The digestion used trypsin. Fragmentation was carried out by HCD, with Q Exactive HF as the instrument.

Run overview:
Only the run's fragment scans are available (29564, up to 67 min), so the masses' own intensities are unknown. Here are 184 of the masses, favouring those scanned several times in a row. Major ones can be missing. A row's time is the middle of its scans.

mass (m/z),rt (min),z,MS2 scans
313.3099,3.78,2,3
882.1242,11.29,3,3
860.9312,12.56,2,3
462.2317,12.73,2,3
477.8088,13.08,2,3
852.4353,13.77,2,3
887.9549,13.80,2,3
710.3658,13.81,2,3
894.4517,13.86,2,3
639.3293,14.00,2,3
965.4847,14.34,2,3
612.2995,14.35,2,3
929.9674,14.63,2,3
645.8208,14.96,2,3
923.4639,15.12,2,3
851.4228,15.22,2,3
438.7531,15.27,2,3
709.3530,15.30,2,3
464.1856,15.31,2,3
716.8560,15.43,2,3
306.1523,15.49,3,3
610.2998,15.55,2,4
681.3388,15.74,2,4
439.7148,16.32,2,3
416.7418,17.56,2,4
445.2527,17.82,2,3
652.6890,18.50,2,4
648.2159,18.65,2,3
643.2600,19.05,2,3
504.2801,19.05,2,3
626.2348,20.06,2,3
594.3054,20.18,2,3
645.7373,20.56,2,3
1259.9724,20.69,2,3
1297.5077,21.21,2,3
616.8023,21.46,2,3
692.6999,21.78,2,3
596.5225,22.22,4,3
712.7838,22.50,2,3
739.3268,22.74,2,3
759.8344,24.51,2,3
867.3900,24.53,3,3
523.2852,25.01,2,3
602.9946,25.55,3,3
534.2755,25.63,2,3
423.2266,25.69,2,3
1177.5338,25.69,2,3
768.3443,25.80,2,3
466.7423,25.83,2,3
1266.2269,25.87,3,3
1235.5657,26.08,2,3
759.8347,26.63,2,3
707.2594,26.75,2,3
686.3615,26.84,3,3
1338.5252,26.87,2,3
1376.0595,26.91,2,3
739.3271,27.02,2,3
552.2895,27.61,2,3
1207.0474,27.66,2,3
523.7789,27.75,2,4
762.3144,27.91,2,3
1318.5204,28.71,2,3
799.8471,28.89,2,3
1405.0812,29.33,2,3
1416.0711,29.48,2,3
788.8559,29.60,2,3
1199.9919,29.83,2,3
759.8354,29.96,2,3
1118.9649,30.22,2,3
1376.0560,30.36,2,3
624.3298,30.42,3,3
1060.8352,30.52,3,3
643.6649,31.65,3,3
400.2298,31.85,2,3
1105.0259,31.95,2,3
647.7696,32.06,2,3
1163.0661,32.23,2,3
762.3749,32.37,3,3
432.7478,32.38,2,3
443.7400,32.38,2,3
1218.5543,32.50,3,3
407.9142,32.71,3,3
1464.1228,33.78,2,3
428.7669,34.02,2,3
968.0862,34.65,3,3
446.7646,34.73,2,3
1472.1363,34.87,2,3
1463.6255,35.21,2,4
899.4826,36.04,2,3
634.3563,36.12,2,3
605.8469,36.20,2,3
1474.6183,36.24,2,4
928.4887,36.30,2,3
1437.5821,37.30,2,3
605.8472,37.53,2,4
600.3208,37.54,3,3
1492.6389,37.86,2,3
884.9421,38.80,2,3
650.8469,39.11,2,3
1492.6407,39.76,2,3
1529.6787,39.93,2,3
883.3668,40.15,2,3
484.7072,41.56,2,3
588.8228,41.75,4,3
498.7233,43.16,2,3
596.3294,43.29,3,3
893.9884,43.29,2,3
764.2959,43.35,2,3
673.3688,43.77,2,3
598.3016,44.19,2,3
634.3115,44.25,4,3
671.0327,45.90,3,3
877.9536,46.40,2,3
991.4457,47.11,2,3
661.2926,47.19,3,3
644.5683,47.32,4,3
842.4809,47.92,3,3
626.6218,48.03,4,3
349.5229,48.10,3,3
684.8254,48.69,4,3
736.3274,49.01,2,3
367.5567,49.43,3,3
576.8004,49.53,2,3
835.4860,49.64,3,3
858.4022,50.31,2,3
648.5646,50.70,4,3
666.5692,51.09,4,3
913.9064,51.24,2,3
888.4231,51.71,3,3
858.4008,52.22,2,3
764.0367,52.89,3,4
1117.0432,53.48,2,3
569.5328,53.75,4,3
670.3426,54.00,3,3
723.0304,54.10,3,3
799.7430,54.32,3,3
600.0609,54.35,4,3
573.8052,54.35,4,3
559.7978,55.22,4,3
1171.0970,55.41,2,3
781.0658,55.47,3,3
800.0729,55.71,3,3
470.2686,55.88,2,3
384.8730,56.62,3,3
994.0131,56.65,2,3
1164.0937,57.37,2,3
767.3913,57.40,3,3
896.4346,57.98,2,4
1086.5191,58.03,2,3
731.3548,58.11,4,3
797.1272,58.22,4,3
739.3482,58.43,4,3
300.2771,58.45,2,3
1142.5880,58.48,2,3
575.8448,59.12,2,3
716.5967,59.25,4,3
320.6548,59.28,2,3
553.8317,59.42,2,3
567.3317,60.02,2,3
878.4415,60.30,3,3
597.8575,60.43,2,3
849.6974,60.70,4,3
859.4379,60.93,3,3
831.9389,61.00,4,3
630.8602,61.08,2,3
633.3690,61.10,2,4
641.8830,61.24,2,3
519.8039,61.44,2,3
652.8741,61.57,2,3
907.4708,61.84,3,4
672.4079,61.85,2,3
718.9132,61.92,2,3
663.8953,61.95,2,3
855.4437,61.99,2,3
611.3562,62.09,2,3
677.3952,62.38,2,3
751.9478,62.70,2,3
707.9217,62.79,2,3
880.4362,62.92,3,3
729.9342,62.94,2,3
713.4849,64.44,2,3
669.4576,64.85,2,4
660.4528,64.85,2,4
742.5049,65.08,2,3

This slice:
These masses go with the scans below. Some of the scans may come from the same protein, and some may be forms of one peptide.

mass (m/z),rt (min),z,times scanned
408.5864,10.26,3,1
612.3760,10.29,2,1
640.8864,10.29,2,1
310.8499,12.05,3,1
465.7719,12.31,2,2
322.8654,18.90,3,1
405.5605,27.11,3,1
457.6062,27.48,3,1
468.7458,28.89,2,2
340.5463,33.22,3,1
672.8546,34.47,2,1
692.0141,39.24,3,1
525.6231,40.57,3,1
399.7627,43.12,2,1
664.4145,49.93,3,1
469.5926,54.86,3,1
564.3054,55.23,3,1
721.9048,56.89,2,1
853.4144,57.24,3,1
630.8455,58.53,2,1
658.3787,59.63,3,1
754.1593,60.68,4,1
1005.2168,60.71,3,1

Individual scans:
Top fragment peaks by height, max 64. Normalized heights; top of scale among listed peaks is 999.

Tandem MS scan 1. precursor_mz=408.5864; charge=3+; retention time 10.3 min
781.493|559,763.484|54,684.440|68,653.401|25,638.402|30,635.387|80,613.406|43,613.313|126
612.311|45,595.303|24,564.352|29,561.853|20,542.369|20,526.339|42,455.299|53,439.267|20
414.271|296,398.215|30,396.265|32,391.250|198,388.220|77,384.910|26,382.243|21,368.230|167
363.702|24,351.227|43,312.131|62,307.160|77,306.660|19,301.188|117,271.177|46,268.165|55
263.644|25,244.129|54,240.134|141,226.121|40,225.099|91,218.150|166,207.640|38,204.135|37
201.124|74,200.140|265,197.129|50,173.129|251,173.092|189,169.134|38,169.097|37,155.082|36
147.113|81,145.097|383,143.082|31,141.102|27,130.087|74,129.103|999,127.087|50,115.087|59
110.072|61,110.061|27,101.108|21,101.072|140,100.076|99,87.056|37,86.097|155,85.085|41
Top hit: TAAAKPAAKPVAK
Confidence in the match: firm
Alternatives: nothing close
Identified fragments: 147.113 [y1] | 218.150 [y2] | 414.271 [y4] | 207.640 [y4 2+] | 542.369 [y5] | 613.406 [y6] | 684.440 [y7] | 781.493 [y8] | 391.250 [y8 2+] | 455.299 [y9 2+] | 526.339 [y11 2+] | 351.227 [y11 3+] | 561.853 [y12 2+] | 173.092 [b2] | 244.129 [b3] | 129.103 [y1-H2O] | 130.087 [y1-NH3] | 200.140 [y2-H2O] | 201.124 [y2-NH3] | 155.082 [b2-H2O] | 226.121 [b3-H2O] | 145.097 [a2] | 240.134 [internal PAA] | 268.165 [internal PVA] | 271.177 [internal AAK] | 368.230 [internal AAKP] | 564.352 [internal PAAKPV] | 101.108 [Imm-K]

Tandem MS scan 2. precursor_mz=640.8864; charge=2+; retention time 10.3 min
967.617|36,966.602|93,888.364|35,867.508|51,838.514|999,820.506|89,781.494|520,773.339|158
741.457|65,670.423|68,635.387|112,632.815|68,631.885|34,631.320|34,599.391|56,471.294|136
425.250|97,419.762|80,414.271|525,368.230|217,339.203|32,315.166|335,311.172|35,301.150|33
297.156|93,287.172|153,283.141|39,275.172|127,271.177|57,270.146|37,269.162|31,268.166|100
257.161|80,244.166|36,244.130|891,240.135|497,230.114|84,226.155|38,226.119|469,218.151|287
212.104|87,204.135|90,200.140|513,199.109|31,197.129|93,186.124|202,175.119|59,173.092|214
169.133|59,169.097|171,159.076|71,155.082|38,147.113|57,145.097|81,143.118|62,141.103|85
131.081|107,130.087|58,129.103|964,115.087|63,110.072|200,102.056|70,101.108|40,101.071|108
Compared with scan 1, the neutral mass is about 57.02 Da heavier. Shared peaks include that scan's b2, b3, y1, y2 and y4. Moved by the same mass, divided by the ion's charge: scan 1's y5 to 599.391, y6 to 670.423, y7 to 741.457, y8 to 838.514, y8 2+ to 419.762.
Top hit: TAAAKPAAK[Carbamidomethyl]PVAK
Confidence in the match: good
Alternatives: nothing close
Identified fragments: 147.113 [y1] | 218.151 [y2] | 414.271 [y4] | 599.391 [y5] | 670.423 [y6] | 741.457 [y7] | 838.514 [y8] | 419.762 [y8 2+] | 966.602 [y9] | 173.092 [b2] | 244.130 [b3] | 315.166 [b4] | 867.508 [b9] | 129.103 [y1-H2O] | 130.087 [y1-NH3] | 200.140 [y2-H2O] | 155.082 [b2-H2O] | 226.119 [b3-H2O] | 297.156 [b4-H2O] | 425.250 [b5-H2O] | 145.097 [a2] | 287.172 [a4] | 631.885 [prec-H2O 2+] | 141.103 [internal PA-CO] | 169.097 [internal PA] | 169.133 [internal PV-CO] | 197.129 [internal PV] | 226.155 [internal KP] | 240.135 [internal PAA] | 257.161 [internal AK[Carbamidomethyl]] | 268.166 [internal PVA] | 271.177 [internal AAK] | 368.230 [internal AAKP] | 101.108 [Imm-K]

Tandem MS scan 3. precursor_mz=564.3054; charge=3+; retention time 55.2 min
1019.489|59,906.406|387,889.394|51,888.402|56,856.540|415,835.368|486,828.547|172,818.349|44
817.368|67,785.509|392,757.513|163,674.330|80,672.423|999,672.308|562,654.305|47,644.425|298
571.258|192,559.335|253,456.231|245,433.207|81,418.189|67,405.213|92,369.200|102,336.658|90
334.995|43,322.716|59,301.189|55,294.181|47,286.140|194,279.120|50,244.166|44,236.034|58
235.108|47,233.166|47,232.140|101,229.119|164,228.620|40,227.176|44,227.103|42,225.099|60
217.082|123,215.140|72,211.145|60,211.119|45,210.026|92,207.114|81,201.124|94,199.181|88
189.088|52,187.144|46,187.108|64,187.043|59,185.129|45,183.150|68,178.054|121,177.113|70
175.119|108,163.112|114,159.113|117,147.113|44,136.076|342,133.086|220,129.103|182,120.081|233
Top hit: ARFLALLAYTDSHGR
Confidence in the match: firm
Alternatives: nothing close
Identified fragments: 175.119 [y1] | 232.140 [y2] | 369.200 [y3] | 456.231 [y4] | 228.620 [y4 2+] | 571.258 [y5] | 672.308 [y6] | 336.658 [y6 2+] | 835.368 [y7] | 418.189 [y7 2+] | 906.406 [y8] | 1019.489 [y9] | 559.335 [b5] | 672.423 [b6] | 785.509 [b7] | 856.540 [b8] | 817.368 [y7-H2O] | 818.349 [y7-NH3] | 888.402 [y8-H2O] | 211.119 [b2-NH3] | 644.425 [a6] | 757.513 [a7] | 828.547 [a8] | 185.129 [internal LA] | 189.088 [internal TD-CO] | 199.181 [internal LL-CO] | 207.114 [internal AY-CO] | 217.082 [internal TD] | 225.099 [internal SH] | 227.176 [internal LL] | 235.108 [internal AY] | 120.081 [Imm-F] | 136.076 [Imm-Y]

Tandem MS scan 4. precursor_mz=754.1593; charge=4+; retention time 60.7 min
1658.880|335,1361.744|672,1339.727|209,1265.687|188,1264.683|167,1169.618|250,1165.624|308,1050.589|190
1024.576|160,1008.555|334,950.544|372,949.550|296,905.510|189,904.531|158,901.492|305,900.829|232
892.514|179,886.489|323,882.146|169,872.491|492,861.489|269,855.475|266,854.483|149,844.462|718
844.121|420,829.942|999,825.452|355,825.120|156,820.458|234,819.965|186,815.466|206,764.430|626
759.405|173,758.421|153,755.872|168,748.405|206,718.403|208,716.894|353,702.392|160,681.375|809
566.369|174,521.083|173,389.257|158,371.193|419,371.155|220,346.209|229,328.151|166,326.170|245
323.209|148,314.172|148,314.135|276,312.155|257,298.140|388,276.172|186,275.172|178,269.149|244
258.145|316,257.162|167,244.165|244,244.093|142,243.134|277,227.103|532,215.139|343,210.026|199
Top hit: AELGLGPTDLFKLPEAPVDTGKGFTLAQK
Confidence in the match: firm
Alternatives: nothing close
Identified fragments: 275.172 [y2] | 346.209 [y3] | 764.430 [y7] | 949.550 [y9] | 1050.589 [y10] | 1165.624 [y11] | 1264.683 [y12] | 1361.744 [y13] | 681.375 [y13 2+] | 716.894 [y14 2+] | 1658.880 [y16] | 829.942 [y16 2+] | 886.489 [y17 2+] | 825.120 [y23 3+] | 1265.687 [y24 2+] | 844.121 [y24 3+] | 900.829 [y26 3+] | 314.172 [b3] | 371.193 [b4] | 257.162 [y2-H2O] | 258.145 [y2-NH3] | 718.403 [b14-NH3 2+] | 215.139 [internal TL] | 227.103 [internal PE] | 243.134 [internal EL] | 276.172 [internal FK] | 298.140 [internal PEA] | 312.155 [internal PVD] | 314.135 [internal PTD] | 371.155 [internal GPTD] | 389.257 [internal LFK] | 825.452 [y23 3+ isotope] | 844.462 [y24 3+ isotope]

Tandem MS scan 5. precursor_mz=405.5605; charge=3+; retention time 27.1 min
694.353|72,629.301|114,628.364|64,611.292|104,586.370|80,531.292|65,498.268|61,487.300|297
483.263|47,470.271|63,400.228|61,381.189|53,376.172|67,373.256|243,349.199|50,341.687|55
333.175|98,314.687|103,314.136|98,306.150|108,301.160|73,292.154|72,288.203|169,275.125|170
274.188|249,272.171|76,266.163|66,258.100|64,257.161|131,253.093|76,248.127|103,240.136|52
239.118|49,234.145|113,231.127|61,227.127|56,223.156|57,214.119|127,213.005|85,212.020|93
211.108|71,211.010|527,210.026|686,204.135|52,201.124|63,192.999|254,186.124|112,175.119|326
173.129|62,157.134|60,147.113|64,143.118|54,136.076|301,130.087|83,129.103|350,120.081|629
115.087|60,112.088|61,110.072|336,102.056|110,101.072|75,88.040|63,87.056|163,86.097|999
Top hit: KHDFTVNVVR
Confidence in the match: firm
Alternatives: nothing close
Identified fragments: 175.119 [y1] | 274.188 [y2] | 373.256 [y3] | 487.300 [y4] | 586.370 [y5] | 266.163 [b2] | 381.189 [b3] | 629.301 [b5] | 257.161 [y2-NH3] | 470.271 [y4-NH3] | 611.292 [b5-H2O] | 306.150 [b5-H2O 2+] | 87.056 [Imm-N] | 88.040 [Imm-D] | 110.072 [Imm-H] | 112.088 [Imm-R-NH3] | 120.081 [Imm-F]

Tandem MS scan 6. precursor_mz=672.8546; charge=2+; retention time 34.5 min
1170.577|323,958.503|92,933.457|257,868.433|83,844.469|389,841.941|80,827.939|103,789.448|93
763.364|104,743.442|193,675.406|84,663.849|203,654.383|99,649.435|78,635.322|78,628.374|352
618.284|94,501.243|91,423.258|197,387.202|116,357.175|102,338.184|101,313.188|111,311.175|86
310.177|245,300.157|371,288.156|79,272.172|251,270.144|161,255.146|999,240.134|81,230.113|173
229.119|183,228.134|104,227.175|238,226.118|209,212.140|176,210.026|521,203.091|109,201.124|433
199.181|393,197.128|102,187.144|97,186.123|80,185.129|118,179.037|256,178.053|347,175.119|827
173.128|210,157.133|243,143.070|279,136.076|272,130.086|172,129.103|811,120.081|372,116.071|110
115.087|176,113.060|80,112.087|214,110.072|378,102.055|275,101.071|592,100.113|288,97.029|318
Top hit: LAQFLRDNPDR
Confidence in the match: firm
Alternatives: nothing close
Identified fragments: 175.119 [y1] | 387.202 [y3] | 501.243 [y4] | 185.129 [b2] | 313.188 [b3] | 844.469 [b7] | 958.503 [b8] | 868.433 [y7-NH3] | 157.133 [a2] | 663.849 [prec-H2O 2+] | 101.071 [Imm-Q] | 112.087 [Imm-R-NH3] | 120.081 [Imm-F]

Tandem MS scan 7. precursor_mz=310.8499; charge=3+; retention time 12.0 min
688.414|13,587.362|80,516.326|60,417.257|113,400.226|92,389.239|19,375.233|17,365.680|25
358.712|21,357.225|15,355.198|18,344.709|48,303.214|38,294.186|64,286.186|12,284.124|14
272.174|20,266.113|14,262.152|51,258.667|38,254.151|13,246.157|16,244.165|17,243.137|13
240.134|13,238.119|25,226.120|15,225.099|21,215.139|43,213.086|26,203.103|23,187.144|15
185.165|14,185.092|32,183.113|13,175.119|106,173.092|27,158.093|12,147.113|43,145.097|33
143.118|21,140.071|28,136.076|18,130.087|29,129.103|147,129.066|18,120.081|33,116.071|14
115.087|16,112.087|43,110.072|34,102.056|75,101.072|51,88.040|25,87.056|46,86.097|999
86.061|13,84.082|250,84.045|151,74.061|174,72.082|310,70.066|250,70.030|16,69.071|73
Top hit: IETAVNKR
Confidence in the match: firm
Alternatives: nothing close
Identified fragments: 175.119 [y1] | 303.214 [y2] | 417.257 [y3] | 516.326 [y4] | 258.667 [y4 2+] | 587.362 [y5] | 294.186 [y5 2+] | 688.414 [y6] | 344.709 [y6 2+] | 243.137 [b2] | 158.093 [y1-NH3] | 286.186 [y2-NH3] | 400.226 [y3-NH3] | 215.139 [a2] | 145.097 [internal TA-CO] | 173.092 [internal TA] | 72.082 [Imm-V] | 74.061 [Imm-T] | 84.045 [Imm-E-H2O] | 84.082 [Imm-K-NH3] | 86.097 [Imm-L/I] | 87.056 [Imm-N] | 102.056 [Imm-E] | 112.087 [Imm-R-NH3]

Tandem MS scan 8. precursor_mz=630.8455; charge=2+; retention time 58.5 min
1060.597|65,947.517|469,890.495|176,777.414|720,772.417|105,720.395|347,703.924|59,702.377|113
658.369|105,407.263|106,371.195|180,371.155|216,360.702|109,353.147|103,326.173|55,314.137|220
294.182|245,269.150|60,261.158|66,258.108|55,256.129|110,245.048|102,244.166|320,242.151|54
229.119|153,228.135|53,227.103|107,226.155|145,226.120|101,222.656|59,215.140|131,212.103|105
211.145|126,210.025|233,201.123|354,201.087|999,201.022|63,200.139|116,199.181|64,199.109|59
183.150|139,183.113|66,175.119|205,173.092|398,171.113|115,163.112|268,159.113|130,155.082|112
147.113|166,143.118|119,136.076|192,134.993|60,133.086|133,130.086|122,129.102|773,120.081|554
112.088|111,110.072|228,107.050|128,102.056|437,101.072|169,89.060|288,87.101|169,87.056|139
Top hit: AELGLGPTDLFK
Confidence in the match: firm
Alternatives: nothing close
Identified fragments: 147.113 [y1] | 294.182 [y2] | 407.263 [y3] | 720.395 [y6] | 360.702 [y6 2+] | 777.414 [y7] | 890.495 [y8] | 947.517 [y9] | 1060.597 [y10] | 201.087 [b2] | 371.195 [b4] | 129.102 [y1-H2O] | 130.086 [y1-NH3] | 702.377 [y6-H2O] | 173.092 [a2] | 228.135 [internal GLG] | 256.129 [internal GPT] | 314.137 [internal PTD] | 371.155 [internal GPTD] | 102.056 [Imm-E] | 120.081 [Imm-F]

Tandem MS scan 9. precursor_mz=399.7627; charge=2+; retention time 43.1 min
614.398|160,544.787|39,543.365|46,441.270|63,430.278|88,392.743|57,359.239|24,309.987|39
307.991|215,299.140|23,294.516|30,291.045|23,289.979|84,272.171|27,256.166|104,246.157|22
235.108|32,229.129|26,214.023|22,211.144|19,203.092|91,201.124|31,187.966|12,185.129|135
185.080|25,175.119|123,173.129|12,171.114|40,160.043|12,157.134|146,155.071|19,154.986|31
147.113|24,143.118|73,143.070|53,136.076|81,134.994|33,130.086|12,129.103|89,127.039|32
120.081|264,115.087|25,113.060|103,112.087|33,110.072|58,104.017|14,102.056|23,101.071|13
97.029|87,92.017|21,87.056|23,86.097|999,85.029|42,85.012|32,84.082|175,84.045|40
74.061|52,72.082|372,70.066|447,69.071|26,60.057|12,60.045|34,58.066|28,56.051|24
Top hit: ALALALAR
Confidence in the match: firm
Alternatives: nothing close
Identified fragments: 175.119 [y1] | 246.157 [y2] | 359.239 [y3] | 430.278 [y4] | 543.365 [y5] | 614.398 [y6] | 185.129 [b2] | 256.166 [b3] | 229.129 [y2-NH3] | 157.134 [a2] | 86.097 [Imm-L/I] | 112.087 [Imm-R-NH3]

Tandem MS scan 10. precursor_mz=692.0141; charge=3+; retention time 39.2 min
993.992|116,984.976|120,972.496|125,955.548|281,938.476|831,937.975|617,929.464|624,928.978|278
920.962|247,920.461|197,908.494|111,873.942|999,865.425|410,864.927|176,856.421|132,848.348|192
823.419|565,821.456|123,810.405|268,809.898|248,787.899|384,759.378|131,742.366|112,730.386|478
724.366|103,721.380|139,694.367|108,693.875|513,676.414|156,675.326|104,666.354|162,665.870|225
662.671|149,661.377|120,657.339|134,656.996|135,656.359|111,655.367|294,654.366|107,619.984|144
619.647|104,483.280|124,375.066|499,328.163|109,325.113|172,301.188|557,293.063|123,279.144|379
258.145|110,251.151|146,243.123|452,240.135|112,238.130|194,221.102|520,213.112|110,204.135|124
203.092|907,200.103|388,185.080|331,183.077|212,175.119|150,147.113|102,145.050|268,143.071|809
Top hit: AQQTADEANERALRMLEK
Confidence in the match: good
Alternatives: nothing close
Identified fragments: 147.113 [y1] | 665.870 [y11 2+] | 730.386 [y12 2+] | 787.899 [y13 2+] | 823.419 [y14 2+] | 873.942 [y15 2+] | 937.975 [y16 2+] | 200.103 [b2] | 328.163 [b3] | 258.145 [y2-H2O] | 721.380 [y12-H2O 2+] | 864.927 [y15-H2O 2+] | 865.425 [y15-NH3 2+] | 928.978 [y16-H2O 2+] | 929.464 [y16-NH3 2+] | 183.077 [b2-NH3] | 938.476 [y16 2+ isotope]

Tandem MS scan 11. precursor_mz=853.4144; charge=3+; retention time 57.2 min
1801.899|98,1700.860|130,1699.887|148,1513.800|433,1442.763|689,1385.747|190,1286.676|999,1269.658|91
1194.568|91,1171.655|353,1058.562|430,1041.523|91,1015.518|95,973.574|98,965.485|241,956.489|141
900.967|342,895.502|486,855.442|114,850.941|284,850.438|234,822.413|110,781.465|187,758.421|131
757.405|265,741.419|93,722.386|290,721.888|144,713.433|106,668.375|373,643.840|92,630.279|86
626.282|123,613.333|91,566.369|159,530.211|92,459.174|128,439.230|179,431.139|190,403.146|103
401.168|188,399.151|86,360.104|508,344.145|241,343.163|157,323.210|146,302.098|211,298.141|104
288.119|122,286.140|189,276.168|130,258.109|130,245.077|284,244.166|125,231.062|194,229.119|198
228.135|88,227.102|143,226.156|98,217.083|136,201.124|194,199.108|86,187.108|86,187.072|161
Top hit: VADDEVETGEAGVDIYNLTKYTR
Confidence in the match: firm
Alternatives: nothing close
Identified fragments: 276.168 [y2] | 439.230 [y3] | 668.375 [y5] | 781.465 [y6] | 895.502 [y7] | 1058.562 [y8] | 1171.655 [y9] | 1286.676 [y10] | 643.840 [y10 2+] | 1385.747 [y11] | 1442.763 [y12] | 721.888 [y12 2+] | 1513.800 [y13] | 757.405 [y13 2+] | 850.438 [y15 2+] | 900.967 [y16 2+] | 965.485 [y17 2+] | 1194.568 [y21 2+] | 286.140 [b3] | 401.168 [b4] | 530.211 [b5] | 1269.658 [y10-NH3] | 187.072 [internal AD] | 201.124 [internal EV-CO] | 217.083 [internal DE-CO] | 228.135 [internal NL] | 229.119 [internal EV] | 231.062 [internal DD] | 245.077 [internal DE] | 258.109 [internal GEA] | 288.119 [internal ETG] | 302.098 [internal ADD] | 343.163 [internal AGVD] | 344.145 [internal DEV] | 360.104 [internal DDE] | 431.139 [internal ADDE] | 459.174 [internal DDEV] | 850.941 [y15 2+ isotope]

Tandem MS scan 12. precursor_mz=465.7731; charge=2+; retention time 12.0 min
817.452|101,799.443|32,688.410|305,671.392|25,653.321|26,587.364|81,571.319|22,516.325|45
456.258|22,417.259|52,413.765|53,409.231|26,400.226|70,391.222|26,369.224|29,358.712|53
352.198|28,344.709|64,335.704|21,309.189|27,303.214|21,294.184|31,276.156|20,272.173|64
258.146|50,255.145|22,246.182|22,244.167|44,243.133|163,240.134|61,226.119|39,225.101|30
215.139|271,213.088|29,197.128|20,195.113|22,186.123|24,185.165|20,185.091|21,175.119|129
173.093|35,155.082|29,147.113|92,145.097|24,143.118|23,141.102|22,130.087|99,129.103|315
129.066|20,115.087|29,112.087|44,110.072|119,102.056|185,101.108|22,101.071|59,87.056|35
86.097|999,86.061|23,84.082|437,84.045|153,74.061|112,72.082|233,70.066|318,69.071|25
The same neutral mass as scan 7, at another charge and at about the same time. The peaks in common include scan 7's y1, y2, y3, y4, y5, y5 2+, y6 and y6 2+.
Top hit: IETAVNKR
Confidence in the match: firm
Alternatives: nothing close
Identified fragments: 175.119 [y1] | 303.214 [y2] | 417.259 [y3] | 516.325 [y4] | 587.364 [y5] | 294.184 [y5 2+] | 688.410 [y6] | 344.709 [y6 2+] | 817.452 [y7] | 409.231 [y7 2+] | 243.133 [b2] | 400.226 [y3-NH3] | 335.704 [y6-H2O 2+] | 799.443 [y7-H2O] | 215.139 [a2] | 145.097 [internal TA-CO] | 155.082 [internal TA-H2O] | 173.093 [internal TA] | 72.082 [Imm-V] | 74.061 [Imm-T] | 84.045 [Imm-E-H2O] | 84.082 [Imm-K-NH3] | 86.097 [Imm-L/I] | 87.056 [Imm-N] | 101.108 [Imm-K] | 102.056 [Imm-E] | 112.087 [Imm-R-NH3]

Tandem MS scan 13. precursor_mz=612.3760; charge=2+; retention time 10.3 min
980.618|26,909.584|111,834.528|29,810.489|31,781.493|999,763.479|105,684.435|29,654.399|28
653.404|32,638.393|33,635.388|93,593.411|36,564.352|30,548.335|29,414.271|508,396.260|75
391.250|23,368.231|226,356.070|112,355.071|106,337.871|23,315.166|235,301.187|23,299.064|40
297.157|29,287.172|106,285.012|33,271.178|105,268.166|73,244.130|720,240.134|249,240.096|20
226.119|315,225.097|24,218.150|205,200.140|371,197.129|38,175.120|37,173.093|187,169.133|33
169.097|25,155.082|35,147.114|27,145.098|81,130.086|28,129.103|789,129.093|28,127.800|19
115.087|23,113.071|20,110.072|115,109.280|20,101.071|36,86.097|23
Same neutral mass as scan 1, at another charge and at about the same time. Recurring here: that scan's b2, b3, y1, y2, y4, y7, y8 and y8 2+.
Top hit: TAAAKPAAKPVAK
Confidence in the match: firm
Alternatives: nothing close
Identified fragments: 147.114 [y1] | 218.150 [y2] | 414.271 [y4] | 684.435 [y7] | 781.493 [y8] | 391.250 [y8 2+] | 909.584 [y9] | 980.618 [y10] | 173.093 [b2] | 244.130 [b3] | 315.166 [b4] | 810.489 [b9] | 129.103 [y1-H2O] | 130.086 [y1-NH3] | 200.140 [y2-H2O] | 396.260 [y4-H2O] | 155.082 [b2-H2O] | 226.119 [b3-H2O] | 297.157 [b4-H2O] | 145.098 [a2] | 287.172 [a4] | 169.097 [internal PA] | 169.133 [internal PV-CO] | 197.129 [internal PV] | 240.134 [internal PAA] | 268.166 [internal PVA] | 271.178 [internal AAK] | 368.231 [internal AAKP] | 564.352 [internal PAAKPV]

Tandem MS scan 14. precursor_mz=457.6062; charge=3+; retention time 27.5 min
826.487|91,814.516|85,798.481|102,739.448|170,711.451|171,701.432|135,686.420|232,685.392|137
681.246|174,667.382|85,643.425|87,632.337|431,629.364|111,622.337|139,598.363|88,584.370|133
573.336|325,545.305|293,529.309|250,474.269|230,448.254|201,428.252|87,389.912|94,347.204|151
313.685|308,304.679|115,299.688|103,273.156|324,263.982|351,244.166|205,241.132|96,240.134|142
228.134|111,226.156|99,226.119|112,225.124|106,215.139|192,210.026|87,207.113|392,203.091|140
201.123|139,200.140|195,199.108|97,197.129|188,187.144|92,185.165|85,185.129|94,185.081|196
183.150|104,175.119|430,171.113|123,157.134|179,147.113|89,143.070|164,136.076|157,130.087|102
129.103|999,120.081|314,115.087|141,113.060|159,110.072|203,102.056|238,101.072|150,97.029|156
Top hit: LAKDEKLVGLER
Confidence in the match: firm
Alternatives: nothing close
Identified fragments: 175.119 [y1] | 474.269 [y4] | 573.336 [y5] | 686.420 [y6] | 814.516 [y7] | 629.364 [y11 2+] | 185.129 [b2] | 428.252 [b4] | 685.392 [b6] | 798.481 [b7] | 667.382 [b6-H2O] | 157.134 [a2] | 102.056 [Imm-E]
Probable co-eluting peptide: TRIGTPLSPTATR (3+), giving 347.204 [y3] | 448.254 [y4] | 529.309 [b5] | 545.305 [y5] | 632.337 [y6] | 739.448 [b7]

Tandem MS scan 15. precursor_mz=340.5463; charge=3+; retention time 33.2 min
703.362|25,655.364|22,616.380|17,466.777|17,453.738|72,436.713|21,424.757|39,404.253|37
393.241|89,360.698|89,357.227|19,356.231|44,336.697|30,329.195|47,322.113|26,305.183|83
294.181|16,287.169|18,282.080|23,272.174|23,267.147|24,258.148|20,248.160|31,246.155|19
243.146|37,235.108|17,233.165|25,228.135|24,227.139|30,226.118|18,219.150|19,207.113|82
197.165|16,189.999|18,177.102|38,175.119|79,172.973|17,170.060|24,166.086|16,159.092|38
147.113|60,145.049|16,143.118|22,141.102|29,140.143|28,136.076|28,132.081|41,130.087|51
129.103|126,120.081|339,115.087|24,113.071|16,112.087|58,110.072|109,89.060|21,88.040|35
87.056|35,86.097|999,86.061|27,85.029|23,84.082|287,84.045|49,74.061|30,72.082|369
Top hit: NKILFVGTK
Confidence in the match: firm
Alternatives: nothing close
Identified fragments: 147.113 [y1] | 74.061 [y1 2+] | 248.160 [y2] | 305.183 [y3] | 404.253 [y4] | 243.146 [b2] | 356.231 [b3] | 616.380 [b5] | 129.103 [y1-H2O] | 130.087 [y1-NH3] | 287.169 [y3-H2O] | 226.118 [b2-NH3] | 113.071 [b2-H2O 2+] | 87.056 [a1] | 258.148 [internal VGT] | 72.082 [Imm-V] | 84.082 [Imm-K-NH3] | 86.097 [Imm-L/I] | 120.081 [Imm-F]

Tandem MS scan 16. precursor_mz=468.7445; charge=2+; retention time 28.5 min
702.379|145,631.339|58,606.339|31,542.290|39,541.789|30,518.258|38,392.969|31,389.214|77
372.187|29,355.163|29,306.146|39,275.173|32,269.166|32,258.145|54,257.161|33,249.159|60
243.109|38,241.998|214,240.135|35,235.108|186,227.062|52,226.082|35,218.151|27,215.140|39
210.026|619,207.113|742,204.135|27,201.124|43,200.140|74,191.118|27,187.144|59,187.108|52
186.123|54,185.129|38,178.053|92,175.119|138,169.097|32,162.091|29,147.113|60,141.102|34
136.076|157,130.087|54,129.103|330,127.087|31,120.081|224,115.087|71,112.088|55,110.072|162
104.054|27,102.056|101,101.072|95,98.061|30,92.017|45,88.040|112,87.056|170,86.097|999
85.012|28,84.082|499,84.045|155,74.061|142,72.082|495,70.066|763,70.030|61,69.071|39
Top hit: SFALENQK
Confidence in the match: firm
Alternatives: nothing close
Identified fragments: 147.113 [y1] | 275.173 [y2] | 389.214 [y3] | 518.258 [y4] | 631.339 [y5] | 702.379 [y6] | 235.108 [b2] | 306.146 [b3] | 129.103 [y1-H2O] | 130.087 [y1-NH3] | 257.161 [y2-H2O] | 258.145 [y2-NH3] | 372.187 [y3-NH3] | 207.113 [a2] | 84.045 [Imm-E-H2O] | 84.082 [Imm-K-NH3] | 86.097 [Imm-L/I] | 87.056 [Imm-N] | 101.072 [Imm-Q] | 102.056 [Imm-E] | 120.081 [Imm-F]

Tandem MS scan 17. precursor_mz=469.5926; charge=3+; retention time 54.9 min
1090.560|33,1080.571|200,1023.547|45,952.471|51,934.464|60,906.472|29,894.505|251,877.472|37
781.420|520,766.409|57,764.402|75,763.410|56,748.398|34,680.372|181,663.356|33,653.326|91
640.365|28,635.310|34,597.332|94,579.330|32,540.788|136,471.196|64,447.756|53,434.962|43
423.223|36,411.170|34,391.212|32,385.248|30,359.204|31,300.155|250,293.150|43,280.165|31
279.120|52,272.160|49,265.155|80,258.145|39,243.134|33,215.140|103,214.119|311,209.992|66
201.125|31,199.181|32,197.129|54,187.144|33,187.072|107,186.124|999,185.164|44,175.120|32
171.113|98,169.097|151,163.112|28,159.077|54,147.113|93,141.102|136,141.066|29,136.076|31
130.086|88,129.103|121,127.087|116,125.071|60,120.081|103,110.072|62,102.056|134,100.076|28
Top hit: NVIGEITTRFEK
Confidence in the match: firm
Alternatives: nothing close
Identified fragments: 147.113 [y1] | 423.223 [y3] | 579.330 [y4] | 680.372 [y5] | 781.420 [y6] | 391.212 [y6 2+] | 894.505 [y7] | 447.756 [y7 2+] | 1023.547 [y8] | 1080.571 [y9] | 540.788 [y9 2+] | 597.332 [y10 2+] | 214.119 [b2] | 129.103 [y1-H2O] | 130.086 [y1-NH3] | 258.145 [y2-H2O] | 763.410 [y6-H2O] | 764.402 [y6-NH3] | 877.472 [y7-NH3] | 186.124 [a2] | 159.077 [internal GE-CO] | 171.113 [internal IG] | 187.072 [internal GE] | 187.144 [internal IT-CO] | 197.129 [internal IT-H2O] | 215.140 [internal IT] | 243.134 [internal EI] | 300.155 [internal IGE] | 359.204 [internal TTR] | 102.056 [Imm-E] | 120.081 [Imm-F]

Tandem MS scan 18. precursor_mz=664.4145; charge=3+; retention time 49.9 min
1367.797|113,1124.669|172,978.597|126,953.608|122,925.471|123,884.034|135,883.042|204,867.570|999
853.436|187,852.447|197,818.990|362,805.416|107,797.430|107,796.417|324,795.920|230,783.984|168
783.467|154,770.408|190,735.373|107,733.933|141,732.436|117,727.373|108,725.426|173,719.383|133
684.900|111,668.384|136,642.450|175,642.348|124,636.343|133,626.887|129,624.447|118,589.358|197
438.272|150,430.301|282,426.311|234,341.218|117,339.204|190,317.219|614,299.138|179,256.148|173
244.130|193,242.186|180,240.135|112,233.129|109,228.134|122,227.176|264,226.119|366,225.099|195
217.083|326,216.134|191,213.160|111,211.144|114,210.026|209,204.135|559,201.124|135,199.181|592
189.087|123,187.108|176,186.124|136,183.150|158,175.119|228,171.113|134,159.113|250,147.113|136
Top hit: LLKAVVDKEQPQLVILGK
Confidence in the match: firm
Alternatives: nothing close
Identified fragments: 147.113 [y1] | 204.135 [y2] | 317.219 [y3] | 159.113 [y3 2+] | 430.301 [y4] | 642.450 [y6] | 626.887 [y11 2+] | 1367.797 [y12] | 733.933 [y13 2+] | 783.467 [y14 2+] | 818.990 [y15 2+] | 883.042 [y16 2+] | 227.176 [b2] | 426.311 [b4] | 624.447 [b6] | 867.570 [b8] | 1124.669 [b10] | 186.124 [y2-H2O] | 187.108 [y2-NH3] | 725.426 [y13-NH3 2+] | 978.597 [b9-H2O] | 199.181 [a2] | 171.113 [internal AV] | 213.160 [internal LV] | 216.134 [internal DK-CO] | 226.119 [internal QP] | 242.186 [internal LK] | 244.130 [internal DK] | 339.204 [internal PQL] | 341.218 [internal QLV] | 438.272 [internal PQLV]

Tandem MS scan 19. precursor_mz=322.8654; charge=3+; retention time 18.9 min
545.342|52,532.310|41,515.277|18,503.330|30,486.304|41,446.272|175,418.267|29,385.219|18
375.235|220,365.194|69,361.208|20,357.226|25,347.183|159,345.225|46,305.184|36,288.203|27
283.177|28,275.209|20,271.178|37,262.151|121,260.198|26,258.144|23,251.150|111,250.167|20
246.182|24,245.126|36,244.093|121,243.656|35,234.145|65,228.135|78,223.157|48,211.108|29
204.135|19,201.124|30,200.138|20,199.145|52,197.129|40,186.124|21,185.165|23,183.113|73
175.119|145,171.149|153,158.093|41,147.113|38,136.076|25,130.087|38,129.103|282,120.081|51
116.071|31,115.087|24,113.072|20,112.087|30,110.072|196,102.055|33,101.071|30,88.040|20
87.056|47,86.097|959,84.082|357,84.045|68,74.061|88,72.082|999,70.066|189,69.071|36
Top hit: HLNVKISR
Confidence in the match: firm
Alternatives: nothing close
Identified fragments: 175.119 [y1] | 262.151 [y2] | 375.235 [y3] | 503.330 [y4] | 251.150 [b2] | 365.194 [b3] | 158.093 [y1-NH3] | 245.126 [y2-NH3] | 357.226 [y3-H2O] | 486.304 [y4-NH3] | 243.656 [y4-NH3 2+] | 347.183 [b3-H2O] | 223.157 [a2] | 183.113 [internal IS-H2O] | 200.138 [internal LN-CO] | 201.124 [internal IS] | 228.135 [internal LN] | 72.082 [Imm-V] | 84.082 [Imm-K-NH3] | 86.097 [Imm-L/I] | 87.056 [Imm-N] | 110.072 [Imm-H] | 112.087 [Imm-R-NH3]

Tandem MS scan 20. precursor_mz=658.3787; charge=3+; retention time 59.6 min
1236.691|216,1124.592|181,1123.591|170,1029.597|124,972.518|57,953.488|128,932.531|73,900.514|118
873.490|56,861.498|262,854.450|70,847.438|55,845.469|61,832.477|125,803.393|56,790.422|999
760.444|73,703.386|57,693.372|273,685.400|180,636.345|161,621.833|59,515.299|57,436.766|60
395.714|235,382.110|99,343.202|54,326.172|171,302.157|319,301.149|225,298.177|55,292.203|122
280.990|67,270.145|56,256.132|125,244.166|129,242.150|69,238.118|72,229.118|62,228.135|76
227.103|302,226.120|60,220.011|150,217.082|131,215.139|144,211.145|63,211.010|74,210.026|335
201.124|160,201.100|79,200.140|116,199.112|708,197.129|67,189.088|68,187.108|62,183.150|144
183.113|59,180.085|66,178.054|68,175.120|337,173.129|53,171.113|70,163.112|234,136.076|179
Top hit: IGLPEVKLGIYPGFGGTVR
Confidence in the match: firm
Alternatives: nothing close
Identified fragments: 175.120 [y1] | 636.345 [y6] | 693.372 [y7] | 790.422 [y8] | 395.714 [y8 2+] | 953.488 [y9] | 1123.591 [y11] | 1236.691 [y12] | 845.469 [y16 2+] | 171.113 [b2] | 326.172 [internal PEV] | 136.076 [Imm-Y] | 1124.592 [y11 isotope]

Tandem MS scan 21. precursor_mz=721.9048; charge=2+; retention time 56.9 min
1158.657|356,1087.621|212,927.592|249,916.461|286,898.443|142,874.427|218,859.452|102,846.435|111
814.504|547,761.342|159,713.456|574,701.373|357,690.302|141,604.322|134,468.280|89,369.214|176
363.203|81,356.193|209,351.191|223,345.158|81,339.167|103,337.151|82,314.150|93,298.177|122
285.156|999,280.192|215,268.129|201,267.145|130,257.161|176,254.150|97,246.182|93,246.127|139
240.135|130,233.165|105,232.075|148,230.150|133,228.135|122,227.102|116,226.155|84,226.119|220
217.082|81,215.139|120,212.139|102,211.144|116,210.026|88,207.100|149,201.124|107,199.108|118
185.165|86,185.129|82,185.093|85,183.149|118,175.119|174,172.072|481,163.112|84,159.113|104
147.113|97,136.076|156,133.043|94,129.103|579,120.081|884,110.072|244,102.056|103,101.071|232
Top hit: NGLAC[Carbamidomethyl]ITPLSAVVK
Confidence in the match: firm
Alternatives: nothing close
Identified fragments: 147.113 [y1] | 246.182 [y2] | 713.456 [y7] | 814.504 [y8] | 927.592 [y9] | 1087.621 [y10] | 1158.657 [y11] | 172.072 [b2] | 285.156 [b3] | 356.193 [b4] | 129.103 [y1-H2O] | 267.145 [b3-H2O] | 268.129 [b3-NH3] | 339.167 [b4-NH3] | 257.161 [a3] | 298.177 [internal PLS] | 345.158 [internal LAC[Carbamidomethyl]] | 369.214 [internal PLSA] | 468.280 [internal PLSAV] | 133.043 [Imm-C(cam)]

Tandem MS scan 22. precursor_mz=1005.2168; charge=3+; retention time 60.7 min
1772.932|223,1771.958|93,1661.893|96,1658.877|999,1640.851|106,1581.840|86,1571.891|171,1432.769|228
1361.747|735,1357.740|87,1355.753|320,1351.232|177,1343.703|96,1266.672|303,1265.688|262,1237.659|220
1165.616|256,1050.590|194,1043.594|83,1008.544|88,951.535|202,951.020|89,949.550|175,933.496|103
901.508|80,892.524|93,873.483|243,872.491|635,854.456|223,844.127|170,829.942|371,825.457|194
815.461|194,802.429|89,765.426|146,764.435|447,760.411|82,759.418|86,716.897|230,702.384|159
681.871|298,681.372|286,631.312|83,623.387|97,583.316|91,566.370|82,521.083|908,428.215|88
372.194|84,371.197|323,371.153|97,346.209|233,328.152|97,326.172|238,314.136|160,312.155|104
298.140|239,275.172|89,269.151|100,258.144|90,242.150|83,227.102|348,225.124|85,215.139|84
The same neutral mass as scan 4, in a different charge state and at about the same time. The peaks in common include scan 4's y10, y11, y13, y13 2+, y14 2+, y16, y16 2+ and y24 2+.
Top hit: AELGLGPTDLFKLPEAPVDTGKGFTLAQK
Confidence in the match: good
Alternatives: nothing close
Identified fragments: 275.172 [y2] | 346.209 [y3] | 764.435 [y7] | 892.524 [y8] | 949.550 [y9] | 1050.590 [y10] | 1165.616 [y11] | 583.316 [y11 2+] | 1361.747 [y13] | 681.372 [y13 2+] | 1432.769 [y14] | 716.897 [y14 2+] | 1658.877 [y16] | 829.942 [y16 2+] | 1771.958 [y17] | 1265.688 [y24 2+] | 371.197 [b4] | 1355.753 [b13] | 1581.840 [b15] | 258.144 [y2-NH3] | 1640.851 [y16-H2O] | 215.139 [internal TL] | 227.102 [internal PE] | 298.140 [internal PEA] | 312.155 [internal PVD] | 314.136 [internal PTD] | 702.384 [internal PTDLFK] | 681.871 [y13 2+ isotope]

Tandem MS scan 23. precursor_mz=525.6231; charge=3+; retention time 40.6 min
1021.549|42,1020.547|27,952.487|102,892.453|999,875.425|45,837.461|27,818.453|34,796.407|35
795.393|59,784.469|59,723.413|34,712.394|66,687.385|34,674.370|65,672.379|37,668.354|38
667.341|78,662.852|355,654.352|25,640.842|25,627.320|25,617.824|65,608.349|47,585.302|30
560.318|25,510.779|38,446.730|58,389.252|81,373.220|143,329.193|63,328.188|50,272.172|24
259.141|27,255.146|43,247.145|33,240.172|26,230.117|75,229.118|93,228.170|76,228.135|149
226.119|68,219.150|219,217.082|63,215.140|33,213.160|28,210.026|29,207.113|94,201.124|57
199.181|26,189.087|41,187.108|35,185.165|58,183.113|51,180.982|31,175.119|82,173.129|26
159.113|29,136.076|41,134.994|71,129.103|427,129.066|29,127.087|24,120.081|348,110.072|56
Top hit: GAVIDVKPQYDITR
Confidence in the match: firm
Alternatives: nothing close
Identified fragments: 175.119 [y1] | 389.252 [y3] | 667.341 [y5] | 795.393 [y6] | 892.453 [y7] | 446.730 [y7 2+] | 1020.547 [y8] | 510.779 [y8 2+] | 560.318 [y9 2+] | 617.824 [y10 2+] | 674.370 [y11 2+] | 129.066 [b2] | 228.135 [b3] | 259.141 [y2-NH3] | 875.425 [y7-NH3] | 585.302 [b11-NH3 2+] | 328.188 [internal VID] | 136.076 [Imm-Y]

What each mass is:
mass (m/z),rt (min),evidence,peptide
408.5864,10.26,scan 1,TAAAKPAAKPVAK
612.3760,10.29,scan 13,TAAAKPAAKPVAK
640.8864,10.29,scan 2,TAAAKPAAK[Carbamidomethyl]PVAK
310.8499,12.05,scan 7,IETAVNKR
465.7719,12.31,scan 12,IETAVNKR
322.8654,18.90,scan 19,HLNVKISR
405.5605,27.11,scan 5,KHDFTVNVVR
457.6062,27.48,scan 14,LAKDEKLVGLER
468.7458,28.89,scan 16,SFALENQK
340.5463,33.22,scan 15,NKILFVGTK
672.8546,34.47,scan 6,LAQFLRDNPDR
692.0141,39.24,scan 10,AQQTADEANERALRMLEK
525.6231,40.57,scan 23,GAVIDVKPQYDITR
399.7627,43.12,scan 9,ALALALAR
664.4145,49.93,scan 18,LLKAVVDKEQPQLVILGK
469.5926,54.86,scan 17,NVIGEITTRFEK
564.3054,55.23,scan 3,ARFLALLAYTDSHGR
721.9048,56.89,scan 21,NGLAC[Carbamidomethyl]ITPLSAVVK
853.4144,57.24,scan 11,VADDEVETGEAGVDIYNLTKYTR
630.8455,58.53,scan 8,AELGLGPTDLFK
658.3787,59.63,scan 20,IGLPEVKLGIYPGFGGTVR
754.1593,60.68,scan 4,AELGLGPTDLFKLPEAPVDTGKGFTLAQK
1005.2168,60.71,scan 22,AELGLGPTDLFKLPEAPVDTGKGFTLAQK